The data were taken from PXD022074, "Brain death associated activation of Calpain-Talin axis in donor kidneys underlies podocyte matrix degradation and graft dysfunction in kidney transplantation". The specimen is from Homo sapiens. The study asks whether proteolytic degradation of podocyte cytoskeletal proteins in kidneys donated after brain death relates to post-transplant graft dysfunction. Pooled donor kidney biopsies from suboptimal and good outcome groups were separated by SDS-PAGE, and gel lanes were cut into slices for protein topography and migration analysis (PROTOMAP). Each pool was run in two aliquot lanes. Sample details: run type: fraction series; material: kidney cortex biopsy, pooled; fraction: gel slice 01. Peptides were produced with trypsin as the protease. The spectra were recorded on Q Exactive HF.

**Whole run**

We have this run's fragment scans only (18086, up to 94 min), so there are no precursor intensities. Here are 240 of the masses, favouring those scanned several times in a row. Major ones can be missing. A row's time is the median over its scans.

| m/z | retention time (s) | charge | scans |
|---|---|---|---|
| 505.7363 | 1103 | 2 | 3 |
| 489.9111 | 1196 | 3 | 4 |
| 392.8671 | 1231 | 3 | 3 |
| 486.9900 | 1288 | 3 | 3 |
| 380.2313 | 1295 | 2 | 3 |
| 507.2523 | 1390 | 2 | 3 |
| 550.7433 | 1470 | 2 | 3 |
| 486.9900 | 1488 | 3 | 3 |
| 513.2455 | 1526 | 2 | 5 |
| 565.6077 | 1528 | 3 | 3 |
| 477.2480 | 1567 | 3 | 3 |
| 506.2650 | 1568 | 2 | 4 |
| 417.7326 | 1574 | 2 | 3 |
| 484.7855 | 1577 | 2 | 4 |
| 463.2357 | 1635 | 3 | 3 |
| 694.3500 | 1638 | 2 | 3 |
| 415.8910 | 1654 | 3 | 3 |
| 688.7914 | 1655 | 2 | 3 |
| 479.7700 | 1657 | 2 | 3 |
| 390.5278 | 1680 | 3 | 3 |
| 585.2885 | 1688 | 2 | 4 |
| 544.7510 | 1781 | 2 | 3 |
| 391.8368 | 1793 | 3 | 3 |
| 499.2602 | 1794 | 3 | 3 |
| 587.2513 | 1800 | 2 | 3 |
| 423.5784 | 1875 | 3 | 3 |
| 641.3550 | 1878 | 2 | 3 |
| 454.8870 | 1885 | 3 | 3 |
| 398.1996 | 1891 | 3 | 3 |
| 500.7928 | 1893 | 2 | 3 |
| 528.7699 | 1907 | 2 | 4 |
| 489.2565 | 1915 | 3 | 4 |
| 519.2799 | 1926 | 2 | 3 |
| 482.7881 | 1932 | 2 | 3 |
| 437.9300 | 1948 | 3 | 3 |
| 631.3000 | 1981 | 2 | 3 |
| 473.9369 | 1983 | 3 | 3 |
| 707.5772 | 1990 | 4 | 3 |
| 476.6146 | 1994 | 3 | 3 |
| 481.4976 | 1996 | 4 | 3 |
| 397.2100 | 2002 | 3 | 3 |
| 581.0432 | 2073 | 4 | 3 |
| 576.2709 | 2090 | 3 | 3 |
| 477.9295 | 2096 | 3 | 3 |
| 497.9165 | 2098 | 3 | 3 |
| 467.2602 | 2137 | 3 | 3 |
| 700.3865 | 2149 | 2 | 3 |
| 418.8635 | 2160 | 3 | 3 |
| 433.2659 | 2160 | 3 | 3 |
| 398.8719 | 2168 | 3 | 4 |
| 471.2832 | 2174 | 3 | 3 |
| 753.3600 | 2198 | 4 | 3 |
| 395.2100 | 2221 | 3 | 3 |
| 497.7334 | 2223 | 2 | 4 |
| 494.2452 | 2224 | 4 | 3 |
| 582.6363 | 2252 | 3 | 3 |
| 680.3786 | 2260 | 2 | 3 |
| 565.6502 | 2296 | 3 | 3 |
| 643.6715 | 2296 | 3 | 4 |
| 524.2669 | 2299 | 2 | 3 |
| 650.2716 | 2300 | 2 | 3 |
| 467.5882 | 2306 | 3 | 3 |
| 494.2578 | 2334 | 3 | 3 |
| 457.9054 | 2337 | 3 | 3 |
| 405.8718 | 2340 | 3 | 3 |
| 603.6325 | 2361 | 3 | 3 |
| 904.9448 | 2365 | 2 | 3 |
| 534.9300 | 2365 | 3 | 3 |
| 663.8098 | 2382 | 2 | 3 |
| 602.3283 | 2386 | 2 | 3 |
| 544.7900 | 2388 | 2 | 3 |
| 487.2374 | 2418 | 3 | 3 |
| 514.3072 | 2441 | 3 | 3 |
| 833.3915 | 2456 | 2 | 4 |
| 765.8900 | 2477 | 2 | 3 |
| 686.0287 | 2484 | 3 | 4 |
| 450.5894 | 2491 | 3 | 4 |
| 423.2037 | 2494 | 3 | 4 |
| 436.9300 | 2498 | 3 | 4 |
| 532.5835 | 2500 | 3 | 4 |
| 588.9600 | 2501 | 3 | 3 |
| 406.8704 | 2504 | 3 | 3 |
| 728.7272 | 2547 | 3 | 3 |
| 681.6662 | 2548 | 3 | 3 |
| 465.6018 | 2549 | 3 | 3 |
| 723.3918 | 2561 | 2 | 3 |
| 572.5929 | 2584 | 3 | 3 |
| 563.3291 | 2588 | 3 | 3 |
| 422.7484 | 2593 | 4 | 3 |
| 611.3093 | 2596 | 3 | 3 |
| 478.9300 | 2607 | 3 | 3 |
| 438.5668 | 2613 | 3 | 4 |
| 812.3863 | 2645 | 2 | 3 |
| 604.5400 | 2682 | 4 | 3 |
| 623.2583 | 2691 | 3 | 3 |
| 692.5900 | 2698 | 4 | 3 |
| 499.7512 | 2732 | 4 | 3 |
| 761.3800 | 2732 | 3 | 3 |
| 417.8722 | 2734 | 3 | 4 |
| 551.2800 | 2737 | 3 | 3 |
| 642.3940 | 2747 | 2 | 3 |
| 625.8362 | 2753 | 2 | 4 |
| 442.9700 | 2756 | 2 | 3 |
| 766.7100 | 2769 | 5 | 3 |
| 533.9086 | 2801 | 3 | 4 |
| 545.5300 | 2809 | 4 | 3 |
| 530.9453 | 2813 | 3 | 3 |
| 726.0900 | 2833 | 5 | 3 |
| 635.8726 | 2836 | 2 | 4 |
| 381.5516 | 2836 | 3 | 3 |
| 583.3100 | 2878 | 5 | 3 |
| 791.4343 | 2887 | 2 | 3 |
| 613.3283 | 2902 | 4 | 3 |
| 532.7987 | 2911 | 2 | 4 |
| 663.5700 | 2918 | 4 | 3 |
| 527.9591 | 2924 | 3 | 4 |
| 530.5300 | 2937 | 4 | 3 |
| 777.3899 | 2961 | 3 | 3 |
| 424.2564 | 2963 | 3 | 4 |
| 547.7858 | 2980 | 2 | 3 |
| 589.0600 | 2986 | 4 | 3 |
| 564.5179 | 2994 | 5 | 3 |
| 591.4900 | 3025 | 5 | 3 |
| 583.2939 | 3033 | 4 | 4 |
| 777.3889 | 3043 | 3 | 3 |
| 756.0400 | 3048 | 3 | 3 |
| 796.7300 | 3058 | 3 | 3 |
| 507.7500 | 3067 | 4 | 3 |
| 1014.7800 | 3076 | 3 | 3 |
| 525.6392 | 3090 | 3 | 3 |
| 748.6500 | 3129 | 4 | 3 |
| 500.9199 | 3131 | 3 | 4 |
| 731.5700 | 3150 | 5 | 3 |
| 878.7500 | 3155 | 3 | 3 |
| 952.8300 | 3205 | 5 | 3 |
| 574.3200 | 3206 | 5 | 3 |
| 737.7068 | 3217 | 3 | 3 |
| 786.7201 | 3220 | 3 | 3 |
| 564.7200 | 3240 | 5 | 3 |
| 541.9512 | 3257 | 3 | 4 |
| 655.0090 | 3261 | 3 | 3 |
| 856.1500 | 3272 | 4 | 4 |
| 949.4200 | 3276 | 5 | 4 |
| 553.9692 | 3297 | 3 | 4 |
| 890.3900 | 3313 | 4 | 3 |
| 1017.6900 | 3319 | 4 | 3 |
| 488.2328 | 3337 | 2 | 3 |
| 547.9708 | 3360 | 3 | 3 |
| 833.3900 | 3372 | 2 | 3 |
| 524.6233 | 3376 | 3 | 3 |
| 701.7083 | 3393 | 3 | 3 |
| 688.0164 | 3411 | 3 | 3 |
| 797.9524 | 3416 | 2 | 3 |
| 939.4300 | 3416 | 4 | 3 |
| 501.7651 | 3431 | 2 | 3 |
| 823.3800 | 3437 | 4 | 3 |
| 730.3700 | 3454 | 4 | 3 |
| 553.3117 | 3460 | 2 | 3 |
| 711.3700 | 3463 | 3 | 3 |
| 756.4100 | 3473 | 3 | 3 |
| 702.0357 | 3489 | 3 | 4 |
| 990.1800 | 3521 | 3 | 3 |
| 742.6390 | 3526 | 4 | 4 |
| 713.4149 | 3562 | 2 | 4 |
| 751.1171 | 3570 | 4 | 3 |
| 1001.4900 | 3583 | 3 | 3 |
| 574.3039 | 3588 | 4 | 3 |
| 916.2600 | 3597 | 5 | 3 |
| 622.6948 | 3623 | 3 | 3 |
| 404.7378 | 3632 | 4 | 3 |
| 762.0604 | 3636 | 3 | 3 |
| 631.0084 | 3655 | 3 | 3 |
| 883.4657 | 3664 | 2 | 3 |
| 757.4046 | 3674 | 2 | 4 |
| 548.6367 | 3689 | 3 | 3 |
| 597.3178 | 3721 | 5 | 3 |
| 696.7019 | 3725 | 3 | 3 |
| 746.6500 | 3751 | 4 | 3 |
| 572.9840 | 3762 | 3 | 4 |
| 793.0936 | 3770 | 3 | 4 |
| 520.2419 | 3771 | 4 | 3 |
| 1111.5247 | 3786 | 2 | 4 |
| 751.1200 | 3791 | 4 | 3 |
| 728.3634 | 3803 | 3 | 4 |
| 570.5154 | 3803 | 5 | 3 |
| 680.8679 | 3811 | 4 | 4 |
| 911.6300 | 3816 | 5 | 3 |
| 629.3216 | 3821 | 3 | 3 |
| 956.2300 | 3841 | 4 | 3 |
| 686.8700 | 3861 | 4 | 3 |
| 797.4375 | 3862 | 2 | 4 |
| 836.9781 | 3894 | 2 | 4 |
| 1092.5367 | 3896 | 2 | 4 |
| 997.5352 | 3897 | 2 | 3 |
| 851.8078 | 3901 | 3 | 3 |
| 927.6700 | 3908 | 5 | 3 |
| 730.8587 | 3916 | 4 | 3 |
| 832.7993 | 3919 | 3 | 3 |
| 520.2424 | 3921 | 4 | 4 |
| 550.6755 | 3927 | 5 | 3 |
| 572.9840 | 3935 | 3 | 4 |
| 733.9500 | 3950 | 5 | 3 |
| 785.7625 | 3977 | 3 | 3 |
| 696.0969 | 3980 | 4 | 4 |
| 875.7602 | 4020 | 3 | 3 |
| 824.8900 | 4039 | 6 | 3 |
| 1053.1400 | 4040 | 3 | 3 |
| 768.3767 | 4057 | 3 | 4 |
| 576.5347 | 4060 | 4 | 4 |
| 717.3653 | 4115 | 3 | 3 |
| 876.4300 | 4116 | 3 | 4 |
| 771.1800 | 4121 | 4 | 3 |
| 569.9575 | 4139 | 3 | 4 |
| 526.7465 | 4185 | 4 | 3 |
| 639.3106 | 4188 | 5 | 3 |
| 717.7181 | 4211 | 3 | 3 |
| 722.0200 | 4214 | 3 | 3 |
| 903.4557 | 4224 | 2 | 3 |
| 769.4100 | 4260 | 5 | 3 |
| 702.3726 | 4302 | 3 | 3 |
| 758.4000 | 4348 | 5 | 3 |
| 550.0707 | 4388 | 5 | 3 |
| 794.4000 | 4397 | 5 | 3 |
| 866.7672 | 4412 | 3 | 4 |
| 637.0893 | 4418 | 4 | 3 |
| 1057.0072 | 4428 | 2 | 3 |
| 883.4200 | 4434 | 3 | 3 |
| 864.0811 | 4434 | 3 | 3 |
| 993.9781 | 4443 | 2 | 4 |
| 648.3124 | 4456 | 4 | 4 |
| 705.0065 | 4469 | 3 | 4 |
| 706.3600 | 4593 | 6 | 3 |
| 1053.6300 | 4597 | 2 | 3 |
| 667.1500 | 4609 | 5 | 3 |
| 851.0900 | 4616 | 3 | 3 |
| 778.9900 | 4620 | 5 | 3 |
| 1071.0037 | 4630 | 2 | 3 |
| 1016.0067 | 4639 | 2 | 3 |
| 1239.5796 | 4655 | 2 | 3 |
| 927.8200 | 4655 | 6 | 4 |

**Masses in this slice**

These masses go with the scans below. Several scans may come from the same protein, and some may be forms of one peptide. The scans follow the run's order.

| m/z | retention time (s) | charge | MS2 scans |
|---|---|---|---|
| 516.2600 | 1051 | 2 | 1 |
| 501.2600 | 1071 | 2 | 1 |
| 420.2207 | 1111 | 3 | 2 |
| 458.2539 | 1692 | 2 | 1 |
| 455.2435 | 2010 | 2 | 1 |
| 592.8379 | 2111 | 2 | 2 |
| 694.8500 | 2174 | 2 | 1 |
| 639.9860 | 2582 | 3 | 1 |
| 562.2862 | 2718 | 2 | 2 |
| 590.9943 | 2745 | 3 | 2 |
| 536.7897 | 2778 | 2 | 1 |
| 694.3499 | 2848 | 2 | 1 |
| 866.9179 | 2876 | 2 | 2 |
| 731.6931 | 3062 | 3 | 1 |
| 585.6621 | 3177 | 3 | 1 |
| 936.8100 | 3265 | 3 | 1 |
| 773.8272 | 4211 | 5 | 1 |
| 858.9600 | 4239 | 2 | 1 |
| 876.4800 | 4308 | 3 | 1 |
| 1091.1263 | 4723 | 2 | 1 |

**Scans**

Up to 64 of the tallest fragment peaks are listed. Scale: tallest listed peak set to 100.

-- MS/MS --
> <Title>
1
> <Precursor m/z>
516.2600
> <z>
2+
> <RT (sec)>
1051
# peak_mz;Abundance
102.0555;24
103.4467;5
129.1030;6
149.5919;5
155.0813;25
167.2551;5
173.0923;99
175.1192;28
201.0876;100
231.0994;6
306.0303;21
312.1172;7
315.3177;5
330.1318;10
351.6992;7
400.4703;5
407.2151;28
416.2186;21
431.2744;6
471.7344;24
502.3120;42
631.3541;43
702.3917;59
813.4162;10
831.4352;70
Candidate: AEEAEAQKR
Confidence: 99%
Source protein: Plectin (PLEC, Q15149)
Fragment matches: [(102.0555, "imm E"), (173.0923, "a2"), (175.1192, "y1"), (201.0876, "b2"), (312.1172, "b3-H2O"), (330.1318, "b3"), (351.6992, "y6^2"), (407.2151, "y7-H2O^2"), (416.2186, "y7^2"), (431.2744, "y3"), (471.7344, "y8-H2O^2"), (502.3120, "y4"), (631.3541, "y5"), (702.3917, "y6"), (813.4162, "y7-H2O"), (831.4352, "y7")]

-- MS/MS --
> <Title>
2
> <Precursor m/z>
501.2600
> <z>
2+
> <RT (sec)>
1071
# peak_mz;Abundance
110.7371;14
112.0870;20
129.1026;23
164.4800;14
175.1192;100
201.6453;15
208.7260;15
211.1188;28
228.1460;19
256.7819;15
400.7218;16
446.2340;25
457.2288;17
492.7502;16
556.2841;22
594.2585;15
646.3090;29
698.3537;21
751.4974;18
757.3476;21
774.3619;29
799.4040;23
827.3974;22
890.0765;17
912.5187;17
Candidate: ARQAEAAER
Confidence: 99%
Source protein: Plectin (PLEC, Q15149)
Fragment matches: [(112.0870, "imm R-NH3"), (175.1192, "y1"), (211.1188, "b2-NH3"), (228.1460, "b2"), (446.2340, "y4"), (457.2288, "y8-NH3^2"), (492.7502, "parent-NH3^2"), (556.2841, "b5"), (646.3090, "y6"), (698.3537, "b7"), (757.3476, "y7-NH3"), (774.3619, "y7"), (799.4040, "a8"), (827.3974, "b8")]

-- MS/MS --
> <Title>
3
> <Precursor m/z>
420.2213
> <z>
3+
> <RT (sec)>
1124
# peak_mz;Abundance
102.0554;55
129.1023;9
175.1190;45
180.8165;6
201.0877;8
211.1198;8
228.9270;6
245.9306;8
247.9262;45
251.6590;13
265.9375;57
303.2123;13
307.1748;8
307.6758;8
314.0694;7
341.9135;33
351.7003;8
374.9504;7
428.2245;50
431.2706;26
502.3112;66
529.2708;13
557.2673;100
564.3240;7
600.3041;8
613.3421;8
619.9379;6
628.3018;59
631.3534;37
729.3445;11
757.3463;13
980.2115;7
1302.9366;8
Compared with scan 1, this peptide measures about 227.14 Da heavier. Shared peaks include scan 1's y1, y3, y4, y5 and y6^2. Shifted by that mass: scan 1's b2 to 428.2245 (b4 here), b3 to 557.2673 (b5 here).
Candidate: ARAEEAEAQKR
Confidence: 99%
Source protein: Plectin (PLEC, Q15149)
Fragment matches: [(102.0554, "imm E"), (175.1190, "y1"), (201.0877, "int. AE"), (211.1198, "b2-NH3"), (251.6590, "y4^2"), (303.2123, "y2"), (307.1748, "y5-H2O^2"), (351.7003, "y6^2"), (428.2245, "b4"), (431.2706, "y3"), (502.3112, "y4"), (529.2708, "a5"), (557.2673, "b5"), (613.3421, "y5-H2O"), (628.3018, "b6"), (631.3534, "y5"), (757.3463, "b7")]

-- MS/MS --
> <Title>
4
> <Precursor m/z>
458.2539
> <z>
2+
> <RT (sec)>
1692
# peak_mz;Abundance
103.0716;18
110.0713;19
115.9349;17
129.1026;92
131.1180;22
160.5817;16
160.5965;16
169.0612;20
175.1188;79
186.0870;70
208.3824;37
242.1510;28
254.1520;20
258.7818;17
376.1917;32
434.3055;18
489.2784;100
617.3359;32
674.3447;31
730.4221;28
Candidate: ANLQLSNR
Confidence: 99%
Source protein: Cingulin-like protein 1 (CGNL1, Q0VF96)
Fragment matches: [(169.0612, "b2-NH3"), (175.1188, "y1"), (186.0870, "b2"), (242.1510, "int. LQ"), (376.1917, "y3"), (489.2784, "y4"), (617.3359, "y5"), (730.4221, "y6")]

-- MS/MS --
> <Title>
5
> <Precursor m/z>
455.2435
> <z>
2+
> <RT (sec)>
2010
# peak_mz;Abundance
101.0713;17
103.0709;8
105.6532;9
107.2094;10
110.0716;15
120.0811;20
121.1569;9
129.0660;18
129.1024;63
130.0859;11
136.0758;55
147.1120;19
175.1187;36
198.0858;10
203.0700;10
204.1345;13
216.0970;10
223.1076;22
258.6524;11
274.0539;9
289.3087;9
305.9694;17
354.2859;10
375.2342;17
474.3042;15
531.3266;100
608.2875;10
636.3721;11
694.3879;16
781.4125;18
Candidate: AGSYGVSIR
Confidence: 99%
Source protein: Cingulin-like protein 1 (CGNL1, Q0VF96)
Fragment matches: [(101.0713, "a2"), (129.0660, "b2"), (136.0758, "imm Y"), (175.1187, "y1"), (198.0858, "b3-H2O"), (216.0970, "b3"), (375.2342, "y3"), (474.3042, "y4"), (531.3266, "y5"), (694.3879, "y6"), (781.4125, "y7")]

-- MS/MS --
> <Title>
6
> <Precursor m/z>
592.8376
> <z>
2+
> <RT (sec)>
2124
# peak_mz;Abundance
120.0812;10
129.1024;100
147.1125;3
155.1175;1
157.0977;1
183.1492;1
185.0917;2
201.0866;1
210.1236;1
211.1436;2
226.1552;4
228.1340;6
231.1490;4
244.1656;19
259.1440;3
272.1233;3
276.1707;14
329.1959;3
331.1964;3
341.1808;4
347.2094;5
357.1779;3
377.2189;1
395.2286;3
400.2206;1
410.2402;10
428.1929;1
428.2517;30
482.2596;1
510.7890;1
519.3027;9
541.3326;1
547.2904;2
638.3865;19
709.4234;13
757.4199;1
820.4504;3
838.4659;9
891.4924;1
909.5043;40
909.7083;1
Candidate: FKAEAPLPSPK
Confidence: 99%
Source protein: Neuroblast differentiation-associated protein AHNAK (AHNAK, Q09666)
Fragment matches: [(120.0812, "imm F"), (129.1024, "y1-H2O"), (147.1125, "y1"), (157.0977, "int. PS-CO"), (183.1492, "int. PL-CO"), (185.0917, "int. PS"), (201.0866, "int. AE"), (211.1436, "int. PL"), (226.1552, "y2-H2O"), (244.1656, "y2"), (259.1440, "b2-NH3"), (272.1233, "int. AEA"), (276.1707, "b2"), (329.1959, "b3-H2O"), (331.1964, "y3"), (347.2094, "b3"), (395.2286, "int. PLPS"), (400.2206, "int. KAEA"), (410.2402, "y4-H2O"), (428.2517, "y4"), (519.3027, "y10^2"), (541.3326, "y5"), (547.2904, "b5"), (638.3865, "y6"), (709.4234, "y7"), (757.4199, "b7"), (820.4504, "y8-H2O"), (838.4659, "y8"), (891.4924, "y9-H2O"), (909.5043, "y9")]

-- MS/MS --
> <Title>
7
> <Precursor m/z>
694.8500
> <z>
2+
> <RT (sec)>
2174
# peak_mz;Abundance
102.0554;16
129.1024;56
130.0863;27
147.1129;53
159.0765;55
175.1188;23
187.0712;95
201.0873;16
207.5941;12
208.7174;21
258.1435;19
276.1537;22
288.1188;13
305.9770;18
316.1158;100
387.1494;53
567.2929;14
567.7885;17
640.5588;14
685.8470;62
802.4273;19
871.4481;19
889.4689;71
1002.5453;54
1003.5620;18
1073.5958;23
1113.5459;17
Candidate: DAEALSQRLEEK
Confidence: 90%
Source protein: Myosin-10 (MYH10, P35580)
Fragment matches: [(102.0554, "imm E"), (129.1024, "y1-H2O"), (130.0863, "y1-NH3"), (147.1129, "y1"), (159.0765, "a2"), (187.0712, "b2"), (201.0873, "int. AE"), (258.1435, "y2-H2O"), (276.1537, "y2"), (288.1188, "a3"), (316.1158, "b3"), (387.1494, "b4"), (685.8470, "parent-H2O^2"), (802.4273, "y6"), (871.4481, "y7-H2O"), (889.4689, "y7"), (1002.5453, "y8"), (1073.5958, "y9"), (1113.5459, "b10")]

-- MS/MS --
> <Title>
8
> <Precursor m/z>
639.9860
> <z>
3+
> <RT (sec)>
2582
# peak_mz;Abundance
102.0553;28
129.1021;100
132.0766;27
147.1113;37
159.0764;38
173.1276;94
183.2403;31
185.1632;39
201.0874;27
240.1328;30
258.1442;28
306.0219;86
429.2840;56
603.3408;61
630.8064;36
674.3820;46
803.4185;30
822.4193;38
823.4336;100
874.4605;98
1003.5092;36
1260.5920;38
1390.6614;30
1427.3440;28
Candidate: ASLGSLEGEAEAEASSPKGK
Confidence: 90%
Source protein: Neuroblast differentiation-associated protein AHNAK (AHNAK, Q09666)
Fragment matches: [(102.0553, "imm E"), (129.1021, "y1-H2O"), (147.1113, "y1"), (159.0764, "b2"), (201.0874, "int. EA"), (240.1328, "int. SLG-H2O"), (258.1442, "int. SLG"), (429.2840, "y4"), (603.3408, "y6"), (630.8064, "y13^2"), (674.3820, "y7"), (803.4185, "y8"), (874.4605, "y9"), (1003.5092, "y10"), (1260.5920, "y13")]

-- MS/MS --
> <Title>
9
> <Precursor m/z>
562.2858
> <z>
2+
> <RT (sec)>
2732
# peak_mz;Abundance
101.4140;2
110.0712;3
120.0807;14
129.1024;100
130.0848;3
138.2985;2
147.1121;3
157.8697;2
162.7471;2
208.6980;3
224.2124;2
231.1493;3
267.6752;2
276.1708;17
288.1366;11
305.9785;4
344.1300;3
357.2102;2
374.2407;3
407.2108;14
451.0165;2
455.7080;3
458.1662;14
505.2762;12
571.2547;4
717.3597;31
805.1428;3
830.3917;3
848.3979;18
Candidate: FKMPDMNIK
Confidence: 99%
Source protein: Neuroblast differentiation-associated protein AHNAK (AHNAK, Q09666)
Fragment matches: [(120.0807, "imm F"), (129.1024, "y1-H2O"), (130.0848, "y1-NH3"), (147.1121, "y1"), (276.1708, "b2"), (344.1300, "int. MPD"), (357.2102, "y3-NH3"), (374.2407, "y3"), (407.2108, "b3"), (505.2762, "y4"), (571.2547, "int. PDMNI"), (717.3597, "y6"), (830.3917, "y7-H2O"), (848.3979, "y7")]

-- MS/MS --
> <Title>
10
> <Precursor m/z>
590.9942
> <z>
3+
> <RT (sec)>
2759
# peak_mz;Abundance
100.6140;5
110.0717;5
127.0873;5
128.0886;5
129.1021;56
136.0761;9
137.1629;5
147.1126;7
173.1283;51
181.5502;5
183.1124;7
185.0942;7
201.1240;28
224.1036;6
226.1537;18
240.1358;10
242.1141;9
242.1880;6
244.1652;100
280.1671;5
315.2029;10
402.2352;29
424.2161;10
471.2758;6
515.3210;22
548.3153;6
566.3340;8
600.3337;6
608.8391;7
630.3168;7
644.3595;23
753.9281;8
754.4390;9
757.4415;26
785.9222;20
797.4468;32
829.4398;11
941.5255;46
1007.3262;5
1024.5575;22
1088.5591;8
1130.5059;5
Candidate: LSGPSLKM[Oxidation]PSLEISAPK
Confidence: 99%
Source protein: Neuroblast differentiation-associated protein AHNAK (AHNAK, Q09666)
Fragment matches: [(129.1021, "y1-H2O"), (147.1126, "y1"), (173.1283, "a2"), (183.1124, "b2-H2O"), (201.1240, "b2"), (224.1036, "int. SGP-H2O"), (226.1537, "y2-H2O"), (240.1358, "b3-H2O"), (242.1141, "int. SGP"), (242.1880, "int. LK"), (244.1652, "y2"), (315.2029, "y3"), (402.2352, "y4"), (424.2161, "b5-H2O"), (471.2758, "y9^2"), (515.3210, "y5"), (608.8391, "y11^2"), (644.3595, "y6"), (753.9281, "y15-CH4SO^2"), (757.4415, "y7"), (785.9222, "y15^2"), (797.4468, "y16-CH4SO^2"), (829.4398, "y16^2"), (941.5255, "y9"), (1088.5591, "y10")]

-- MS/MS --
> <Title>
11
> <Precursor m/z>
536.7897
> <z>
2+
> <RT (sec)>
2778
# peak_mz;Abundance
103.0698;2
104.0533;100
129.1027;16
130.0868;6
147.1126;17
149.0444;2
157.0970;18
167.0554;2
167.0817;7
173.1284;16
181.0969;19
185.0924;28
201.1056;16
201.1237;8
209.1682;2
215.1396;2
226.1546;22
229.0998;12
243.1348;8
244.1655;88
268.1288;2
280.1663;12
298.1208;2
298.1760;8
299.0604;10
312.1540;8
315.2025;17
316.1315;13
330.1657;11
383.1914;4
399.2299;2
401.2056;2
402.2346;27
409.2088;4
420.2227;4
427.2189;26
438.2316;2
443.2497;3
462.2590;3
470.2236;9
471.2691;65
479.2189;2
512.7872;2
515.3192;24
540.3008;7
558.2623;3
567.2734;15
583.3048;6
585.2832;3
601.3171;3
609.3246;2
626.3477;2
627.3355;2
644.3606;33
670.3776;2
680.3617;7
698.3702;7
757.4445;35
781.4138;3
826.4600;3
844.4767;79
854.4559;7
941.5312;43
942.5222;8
Compared with scan 10, the neutral mass is about 698.40 Da lighter. Recurring here: scan 10's y2, y3, y4, y5, y6, y7, y9 and y9^2.
Candidate: MPSLEISAPK
Confidence: 99%
Source protein: Neuroblast differentiation-associated protein AHNAK (AHNAK, Q09666)
Fragment matches: [(104.0533, "imm M"), (129.1027, "y1-H2O"), (130.0868, "y1-NH3"), (147.1126, "y1"), (157.0970, "int. PS-CO"), (167.0817, "int. PS-H2O"), (173.1284, "int. SL-CO"), (185.0924, "int. PS"), (201.1056, "a2"), (201.1237, "int. SL"), (215.1396, "int. LE-CO"), (226.1546, "y2-H2O"), (229.0998, "b2"), (243.1348, "int. LE"), (244.1655, "y2"), (298.1208, "b3-H2O"), (298.1760, "y3-NH3"), (312.1540, "int. SLE-H2O"), (315.2025, "y3"), (316.1315, "b3"), (330.1657, "int. SLE"), (401.2056, "int. EISA"), (402.2346, "y4"), (427.2189, "int. PSLE"), (443.2497, "int. SLEI"), (462.2590, "y9-H2O^2"), (471.2691, "y9^2"), (515.3192, "y5"), (540.3008, "int. PSLEI"), (558.2623, "b5"), (626.3477, "y6-H2O"), (627.3355, "y6-NH3"), (644.3606, "y6"), (757.4445, "y7"), (826.4600, "y8-H2O"), (844.4767, "y8"), (941.5312, "y9")]

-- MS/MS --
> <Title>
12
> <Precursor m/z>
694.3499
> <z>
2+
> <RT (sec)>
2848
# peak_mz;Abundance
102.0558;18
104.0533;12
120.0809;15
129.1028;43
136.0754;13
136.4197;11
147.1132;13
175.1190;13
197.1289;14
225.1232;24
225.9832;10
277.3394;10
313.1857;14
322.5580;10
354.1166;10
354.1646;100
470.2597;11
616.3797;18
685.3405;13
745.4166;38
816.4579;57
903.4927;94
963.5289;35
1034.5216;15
Candidate: [Gln->pyro-Glu]-QLEMSAEAERLK
Confidence: 99%
Source protein: Plectin (PLEC, Q15149)
Fragment matches: [(102.0558, "imm E"), (104.0533, "imm M"), (129.1028, "y1-H2O"), (147.1132, "y1"), (197.1289, "a2"), (225.1232, "b2"), (354.1646, "b3"), (616.3797, "y5"), (685.3405, "parent-H2O^2"), (745.4166, "y6"), (816.4579, "y7"), (903.4927, "y8"), (1034.5216, "y9")]

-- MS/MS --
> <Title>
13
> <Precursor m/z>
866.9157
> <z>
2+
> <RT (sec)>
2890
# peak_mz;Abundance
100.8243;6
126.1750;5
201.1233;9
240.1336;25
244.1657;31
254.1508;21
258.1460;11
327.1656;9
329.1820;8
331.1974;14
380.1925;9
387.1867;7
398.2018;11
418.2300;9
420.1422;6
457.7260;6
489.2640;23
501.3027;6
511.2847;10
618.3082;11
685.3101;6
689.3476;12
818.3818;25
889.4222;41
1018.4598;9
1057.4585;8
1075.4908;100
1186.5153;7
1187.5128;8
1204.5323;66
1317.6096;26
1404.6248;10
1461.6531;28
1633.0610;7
Relative to scan 8, this peptide measures about 185.12 Da lighter. Moved by the same mass: that scan's y4 to 244.1657 (y2 here), y6 to 418.2300 (y4 here), y7 to 489.2640 (y5 here), y8 to 618.3082 (y6 here), y9 to 689.3476 (y7 here).
Candidate: ASLGSLEGEAEAEASSPK
Confidence: 99%
Source protein: Neuroblast differentiation-associated protein AHNAK (AHNAK, Q09666)
Fragment matches: [(201.1233, "int. SL"), (240.1336, "int. SLG-H2O"), (244.1657, "y2"), (254.1508, "b3-H2O"), (258.1460, "int. SLG"), (329.1820, "b4"), (331.1974, "y3"), (387.1867, "int. GSLE"), (398.2018, "b5-H2O"), (418.2300, "y4"), (489.2640, "y5"), (511.2847, "b6-H2O"), (618.3082, "y6"), (689.3476, "y7"), (818.3818, "y8"), (889.4222, "y9"), (1018.4598, "y10"), (1075.4908, "y11"), (1186.5153, "y12-H2O"), (1187.5128, "y12-NH3"), (1204.5323, "y12"), (1317.6096, "y13"), (1404.6248, "y14"), (1461.6531, "y15")]

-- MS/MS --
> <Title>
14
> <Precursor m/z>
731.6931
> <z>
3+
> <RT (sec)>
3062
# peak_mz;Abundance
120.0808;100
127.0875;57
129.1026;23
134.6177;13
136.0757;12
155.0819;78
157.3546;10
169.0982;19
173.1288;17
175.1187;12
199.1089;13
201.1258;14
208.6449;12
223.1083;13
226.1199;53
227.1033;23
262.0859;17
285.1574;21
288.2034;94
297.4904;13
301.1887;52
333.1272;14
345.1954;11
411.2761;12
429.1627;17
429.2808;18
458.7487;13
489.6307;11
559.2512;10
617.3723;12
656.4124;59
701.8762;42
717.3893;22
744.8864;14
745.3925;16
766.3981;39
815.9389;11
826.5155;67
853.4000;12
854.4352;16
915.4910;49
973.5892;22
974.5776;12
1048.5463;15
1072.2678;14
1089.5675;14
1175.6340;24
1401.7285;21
Candidate: GPAFNM[Oxidation]ASPESDFGINLKGPK
Confidence: 99%
Source protein: Neuroblast differentiation-associated protein AHNAK (AHNAK, Q09666)
Fragment matches: [(120.0808, "imm F"), (127.0875, "a2"), (129.1026, "y1-H2O"), (155.0819, "b2"), (169.0982, "int. PA"), (199.1089, "int. PE-CO"), (226.1199, "b3"), (227.1033, "int. PE"), (262.0859, "int. NM[Oxidation]"), (285.1574, "int. GIN"), (301.1887, "y3"), (429.1627, "int. PESD"), (429.2808, "y4"), (656.4124, "y6"), (744.8864, "y14^2"), (745.3925, "y14^2 M+1"), (826.5155, "y8"), (973.5892, "y9"), (1175.6340, "y11"), (1401.7285, "y13")]

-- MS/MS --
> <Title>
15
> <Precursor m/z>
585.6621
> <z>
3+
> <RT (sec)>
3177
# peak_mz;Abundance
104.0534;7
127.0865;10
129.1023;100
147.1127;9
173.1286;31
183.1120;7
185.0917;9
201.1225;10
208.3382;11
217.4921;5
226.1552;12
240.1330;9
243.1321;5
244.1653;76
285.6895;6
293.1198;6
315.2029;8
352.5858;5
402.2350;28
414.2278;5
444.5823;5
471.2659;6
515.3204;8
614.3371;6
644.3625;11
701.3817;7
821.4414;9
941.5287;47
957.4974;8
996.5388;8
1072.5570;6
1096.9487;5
Against scan 10, this peptide measures about 16.00 Da lighter. The peaks in common include that scan's y1, y2, y3, y4, y5, y6, y9 and y9^2. Moved by the same mass, divided by the ion's charge: that scan's y10 to 1072.5570, y16^2 to 821.4414.
Candidate: LSGPSLKMPSLEISAPK
Confidence: 99%
Source protein: Neuroblast differentiation-associated protein AHNAK (AHNAK, Q09666)
Fragment matches: [(104.0534, "imm M"), (129.1023, "y1-H2O"), (147.1127, "y1"), (173.1286, "a2"), (183.1120, "b2-H2O"), (185.0917, "int. PS"), (201.1225, "b2"), (226.1552, "y2-H2O"), (240.1330, "b3-H2O"), (243.1321, "int. LE"), (244.1653, "y2"), (315.2029, "y3"), (402.2350, "y4"), (414.2278, "y8-NH3^2"), (471.2659, "y9^2"), (515.3204, "y5"), (644.3625, "y6"), (821.4414, "y16^2"), (941.5287, "y9"), (1072.5570, "y10")]

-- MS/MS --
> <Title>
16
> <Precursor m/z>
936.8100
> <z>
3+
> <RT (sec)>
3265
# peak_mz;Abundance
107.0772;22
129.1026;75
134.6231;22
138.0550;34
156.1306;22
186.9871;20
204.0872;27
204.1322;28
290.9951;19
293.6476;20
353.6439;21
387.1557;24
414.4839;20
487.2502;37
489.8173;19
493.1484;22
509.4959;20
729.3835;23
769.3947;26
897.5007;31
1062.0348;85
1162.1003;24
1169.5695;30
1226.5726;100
Candidate: GDVDVSLPKVESDLKGPEVDIEGPEGK
Confidence: 90%
Source protein: Neuroblast differentiation-associated protein AHNAK (AHNAK, Q09666)
Fragment matches: [(129.1026, "y1-H2O"), (204.1322, "y2"), (387.1557, "b4"), (487.2502, "y5"), (729.3835, "y7"), (1062.0348, "y20^2"), (1162.1003, "y22^2"), (1169.5695, "y11"), (1226.5726, "y12")]

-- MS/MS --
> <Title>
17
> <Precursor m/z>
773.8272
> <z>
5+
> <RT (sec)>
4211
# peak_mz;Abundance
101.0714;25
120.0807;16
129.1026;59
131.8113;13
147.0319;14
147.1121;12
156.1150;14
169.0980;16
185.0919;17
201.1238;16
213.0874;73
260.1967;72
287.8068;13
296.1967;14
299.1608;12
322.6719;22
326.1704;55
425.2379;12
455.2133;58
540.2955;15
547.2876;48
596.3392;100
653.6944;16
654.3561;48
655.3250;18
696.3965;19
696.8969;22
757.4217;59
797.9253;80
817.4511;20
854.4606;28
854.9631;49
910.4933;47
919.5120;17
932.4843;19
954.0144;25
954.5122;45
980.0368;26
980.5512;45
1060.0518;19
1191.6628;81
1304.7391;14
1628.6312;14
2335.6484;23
Compared with scan 6, the neutral mass is about 2680.44 Da heavier. Shared peaks include scan 6's b5, b7 and y1.
Candidate: FKAEAPLPSPKLEGELQAPDLELSLPAIHVEGLDIK
Confidence: 90%
Source protein: Neuroblast differentiation-associated protein AHNAK (AHNAK, Q09666)
Fragment matches: [(101.0714, "imm Q"), (120.0807, "imm F"), (129.1026, "y1-H2O"), (147.1121, "y1"), (169.0980, "int. AP"), (185.0919, "int. PS"), (201.1238, "int. LS"), (213.0874, "int. PD"), (260.1967, "y2"), (322.6719, "b6^2"), (326.1704, "int. PDL"), (455.2133, "int. PDLE"), (547.2876, "b5"), (596.3392, "y11^2"), (653.6944, "y18^3"), (655.3250, "int. PDLELS"), (696.3965, "y13^2"), (696.8969, "y13^2 M+1"), (757.4217, "b7"), (797.9253, "b15^2"), (817.4511, "y15^2"), (854.4606, "b8"), (910.4933, "y8"), (954.0144, "b18^2"), (954.5122, "b18^2 M+1"), (980.0368, "y18^2"), (1060.0518, "b20^2"), (1191.6628, "y11"), (1304.7391, "y12")]

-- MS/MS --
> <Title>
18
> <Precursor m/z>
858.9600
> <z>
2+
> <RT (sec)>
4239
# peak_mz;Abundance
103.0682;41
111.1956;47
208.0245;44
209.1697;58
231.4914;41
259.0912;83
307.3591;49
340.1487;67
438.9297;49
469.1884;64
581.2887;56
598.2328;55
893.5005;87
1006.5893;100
Candidate: [Gln->pyro-Glu]-QVEEEILALKASFEK
Confidence: 90%
Source protein: Plectin (PLEC, Q15149)
Fragment matches: [(259.0912, "int. EE"), (340.1487, "b3"), (469.1884, "b4"), (581.2887, "y5"), (598.2328, "b5"), (893.5005, "y8"), (1006.5893, "y9")]

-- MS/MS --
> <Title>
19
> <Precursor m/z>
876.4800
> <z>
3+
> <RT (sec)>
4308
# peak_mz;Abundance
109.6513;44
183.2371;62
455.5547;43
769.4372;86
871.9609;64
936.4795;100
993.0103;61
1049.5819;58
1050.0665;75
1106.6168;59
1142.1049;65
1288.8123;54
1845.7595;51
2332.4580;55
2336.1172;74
Candidate: ATTAALLLEAQAATGFLVDPVRNQR via the M+1 peak
Confidence: 45%
Also possible: something else 55%
Source protein: Plectin (PLEC, Q15149), if the peptide is right
Fragment matches: [(769.4372, "y6"), (871.9609, "y16^2"), (936.4795, "y17^2"), (1049.5819, "y19^2")]

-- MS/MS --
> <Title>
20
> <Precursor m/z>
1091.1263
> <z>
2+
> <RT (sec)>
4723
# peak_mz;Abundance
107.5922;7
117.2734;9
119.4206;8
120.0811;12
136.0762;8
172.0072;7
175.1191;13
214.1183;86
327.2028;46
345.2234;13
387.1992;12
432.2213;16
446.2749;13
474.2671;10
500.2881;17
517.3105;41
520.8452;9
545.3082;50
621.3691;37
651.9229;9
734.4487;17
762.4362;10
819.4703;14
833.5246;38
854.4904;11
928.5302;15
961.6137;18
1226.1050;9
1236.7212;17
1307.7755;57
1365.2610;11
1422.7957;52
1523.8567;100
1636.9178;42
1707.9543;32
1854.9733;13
Candidate: GGVLFAITDAFQKVIYLGLR
Confidence: 99%
Source protein: Collagen alpha-1(XV) chain (COL15A1, P39059)
Fragment matches: [(120.0811, "imm F"), (136.0762, "imm Y"), (175.1191, "y1"), (214.1183, "b3"), (327.2028, "b4"), (345.2234, "y3"), (446.2749, "a5"), (474.2671, "b5"), (517.3105, "a6"), (545.3082, "b6"), (621.3691, "y5"), (734.4487, "y6"), (762.4362, "y13^2"), (833.5246, "y7"), (854.4904, "y15^2"), (961.6137, "y8"), (1307.7755, "y11"), (1422.7957, "y12"), (1523.8567, "y13"), (1636.9178, "y14"), (1707.9543, "y15")]

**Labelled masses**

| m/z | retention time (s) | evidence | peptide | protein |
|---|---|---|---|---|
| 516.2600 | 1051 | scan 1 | AEEAEAQKR | PLEC |
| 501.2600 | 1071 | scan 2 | ARQAEAAER | PLEC |
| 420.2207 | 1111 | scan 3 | ARAEEAEAQKR | PLEC |
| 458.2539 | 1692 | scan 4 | ANLQLSNR | CGNL1 |
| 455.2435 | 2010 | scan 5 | AGSYGVSIR | CGNL1 |
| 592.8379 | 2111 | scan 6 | FKAEAPLPSPK | AHNAK |
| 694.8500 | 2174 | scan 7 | DAEALSQRLEEK | MYH10 |
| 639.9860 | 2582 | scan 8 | ASLGSLEGEAEAEASSPKGK | AHNAK |
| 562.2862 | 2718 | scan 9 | FKMPDMNIK | AHNAK |
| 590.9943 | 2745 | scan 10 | LSGPSLKM[Oxidation]PSLEISAPK | AHNAK |
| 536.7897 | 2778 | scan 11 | MPSLEISAPK | AHNAK |
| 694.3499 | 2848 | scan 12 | [Gln->pyro-Glu]-QLEMSAEAERLK | PLEC |
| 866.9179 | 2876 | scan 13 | ASLGSLEGEAEAEASSPK | AHNAK |
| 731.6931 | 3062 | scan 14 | GPAFNM[Oxidation]ASPESDFGINLKGPK | AHNAK |
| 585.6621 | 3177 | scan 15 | LSGPSLKMPSLEISAPK | AHNAK |
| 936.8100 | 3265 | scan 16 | GDVDVSLPKVESDLKGPEVDIEGPEGK | AHNAK |
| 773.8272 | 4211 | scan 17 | FKAEAPLPSPKLEGELQAPDLELSLPAIHVEGLDIK | AHNAK |
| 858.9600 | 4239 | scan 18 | [Gln->pyro-Glu]-QVEEEILALKASFEK | PLEC |
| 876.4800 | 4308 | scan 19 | ATTAALLLEAQAATGFLVDPVRNQR via the M+1 peak (only a guess) | PLEC, if the peptide is right |
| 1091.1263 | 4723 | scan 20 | GGVLFAITDAFQKVIYLGLR | COL15A1 |

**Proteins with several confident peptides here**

- Scans 1, 2, 3, 12 and 18: 5 peptides of Plectin (PLEC, Q15149). These scans cover residues 1574-1582, 1617-1627, 2059-2073 and 2512-2523 of its 4684 residues. Scan 19 may belong here too.
- Scans 4 and 5: 2 peptides of Cingulin-like protein 1 (CGNL1, Q0VF96). These scans cover residues 37-45 and 1170-1177 of its 1302 residues.
- Scans 6, 8, 9, 10, 11, 13, 14, 15, 16 and 17: 9 peptides of Neuroblast differentiation-associated protein AHNAK (AHNAK, Q09666). These scans cover residues 3531-3539, 4475-4501, 4899-4915, 5102-5137, 5545-5565 and 5748-5767 of its 5890 residues.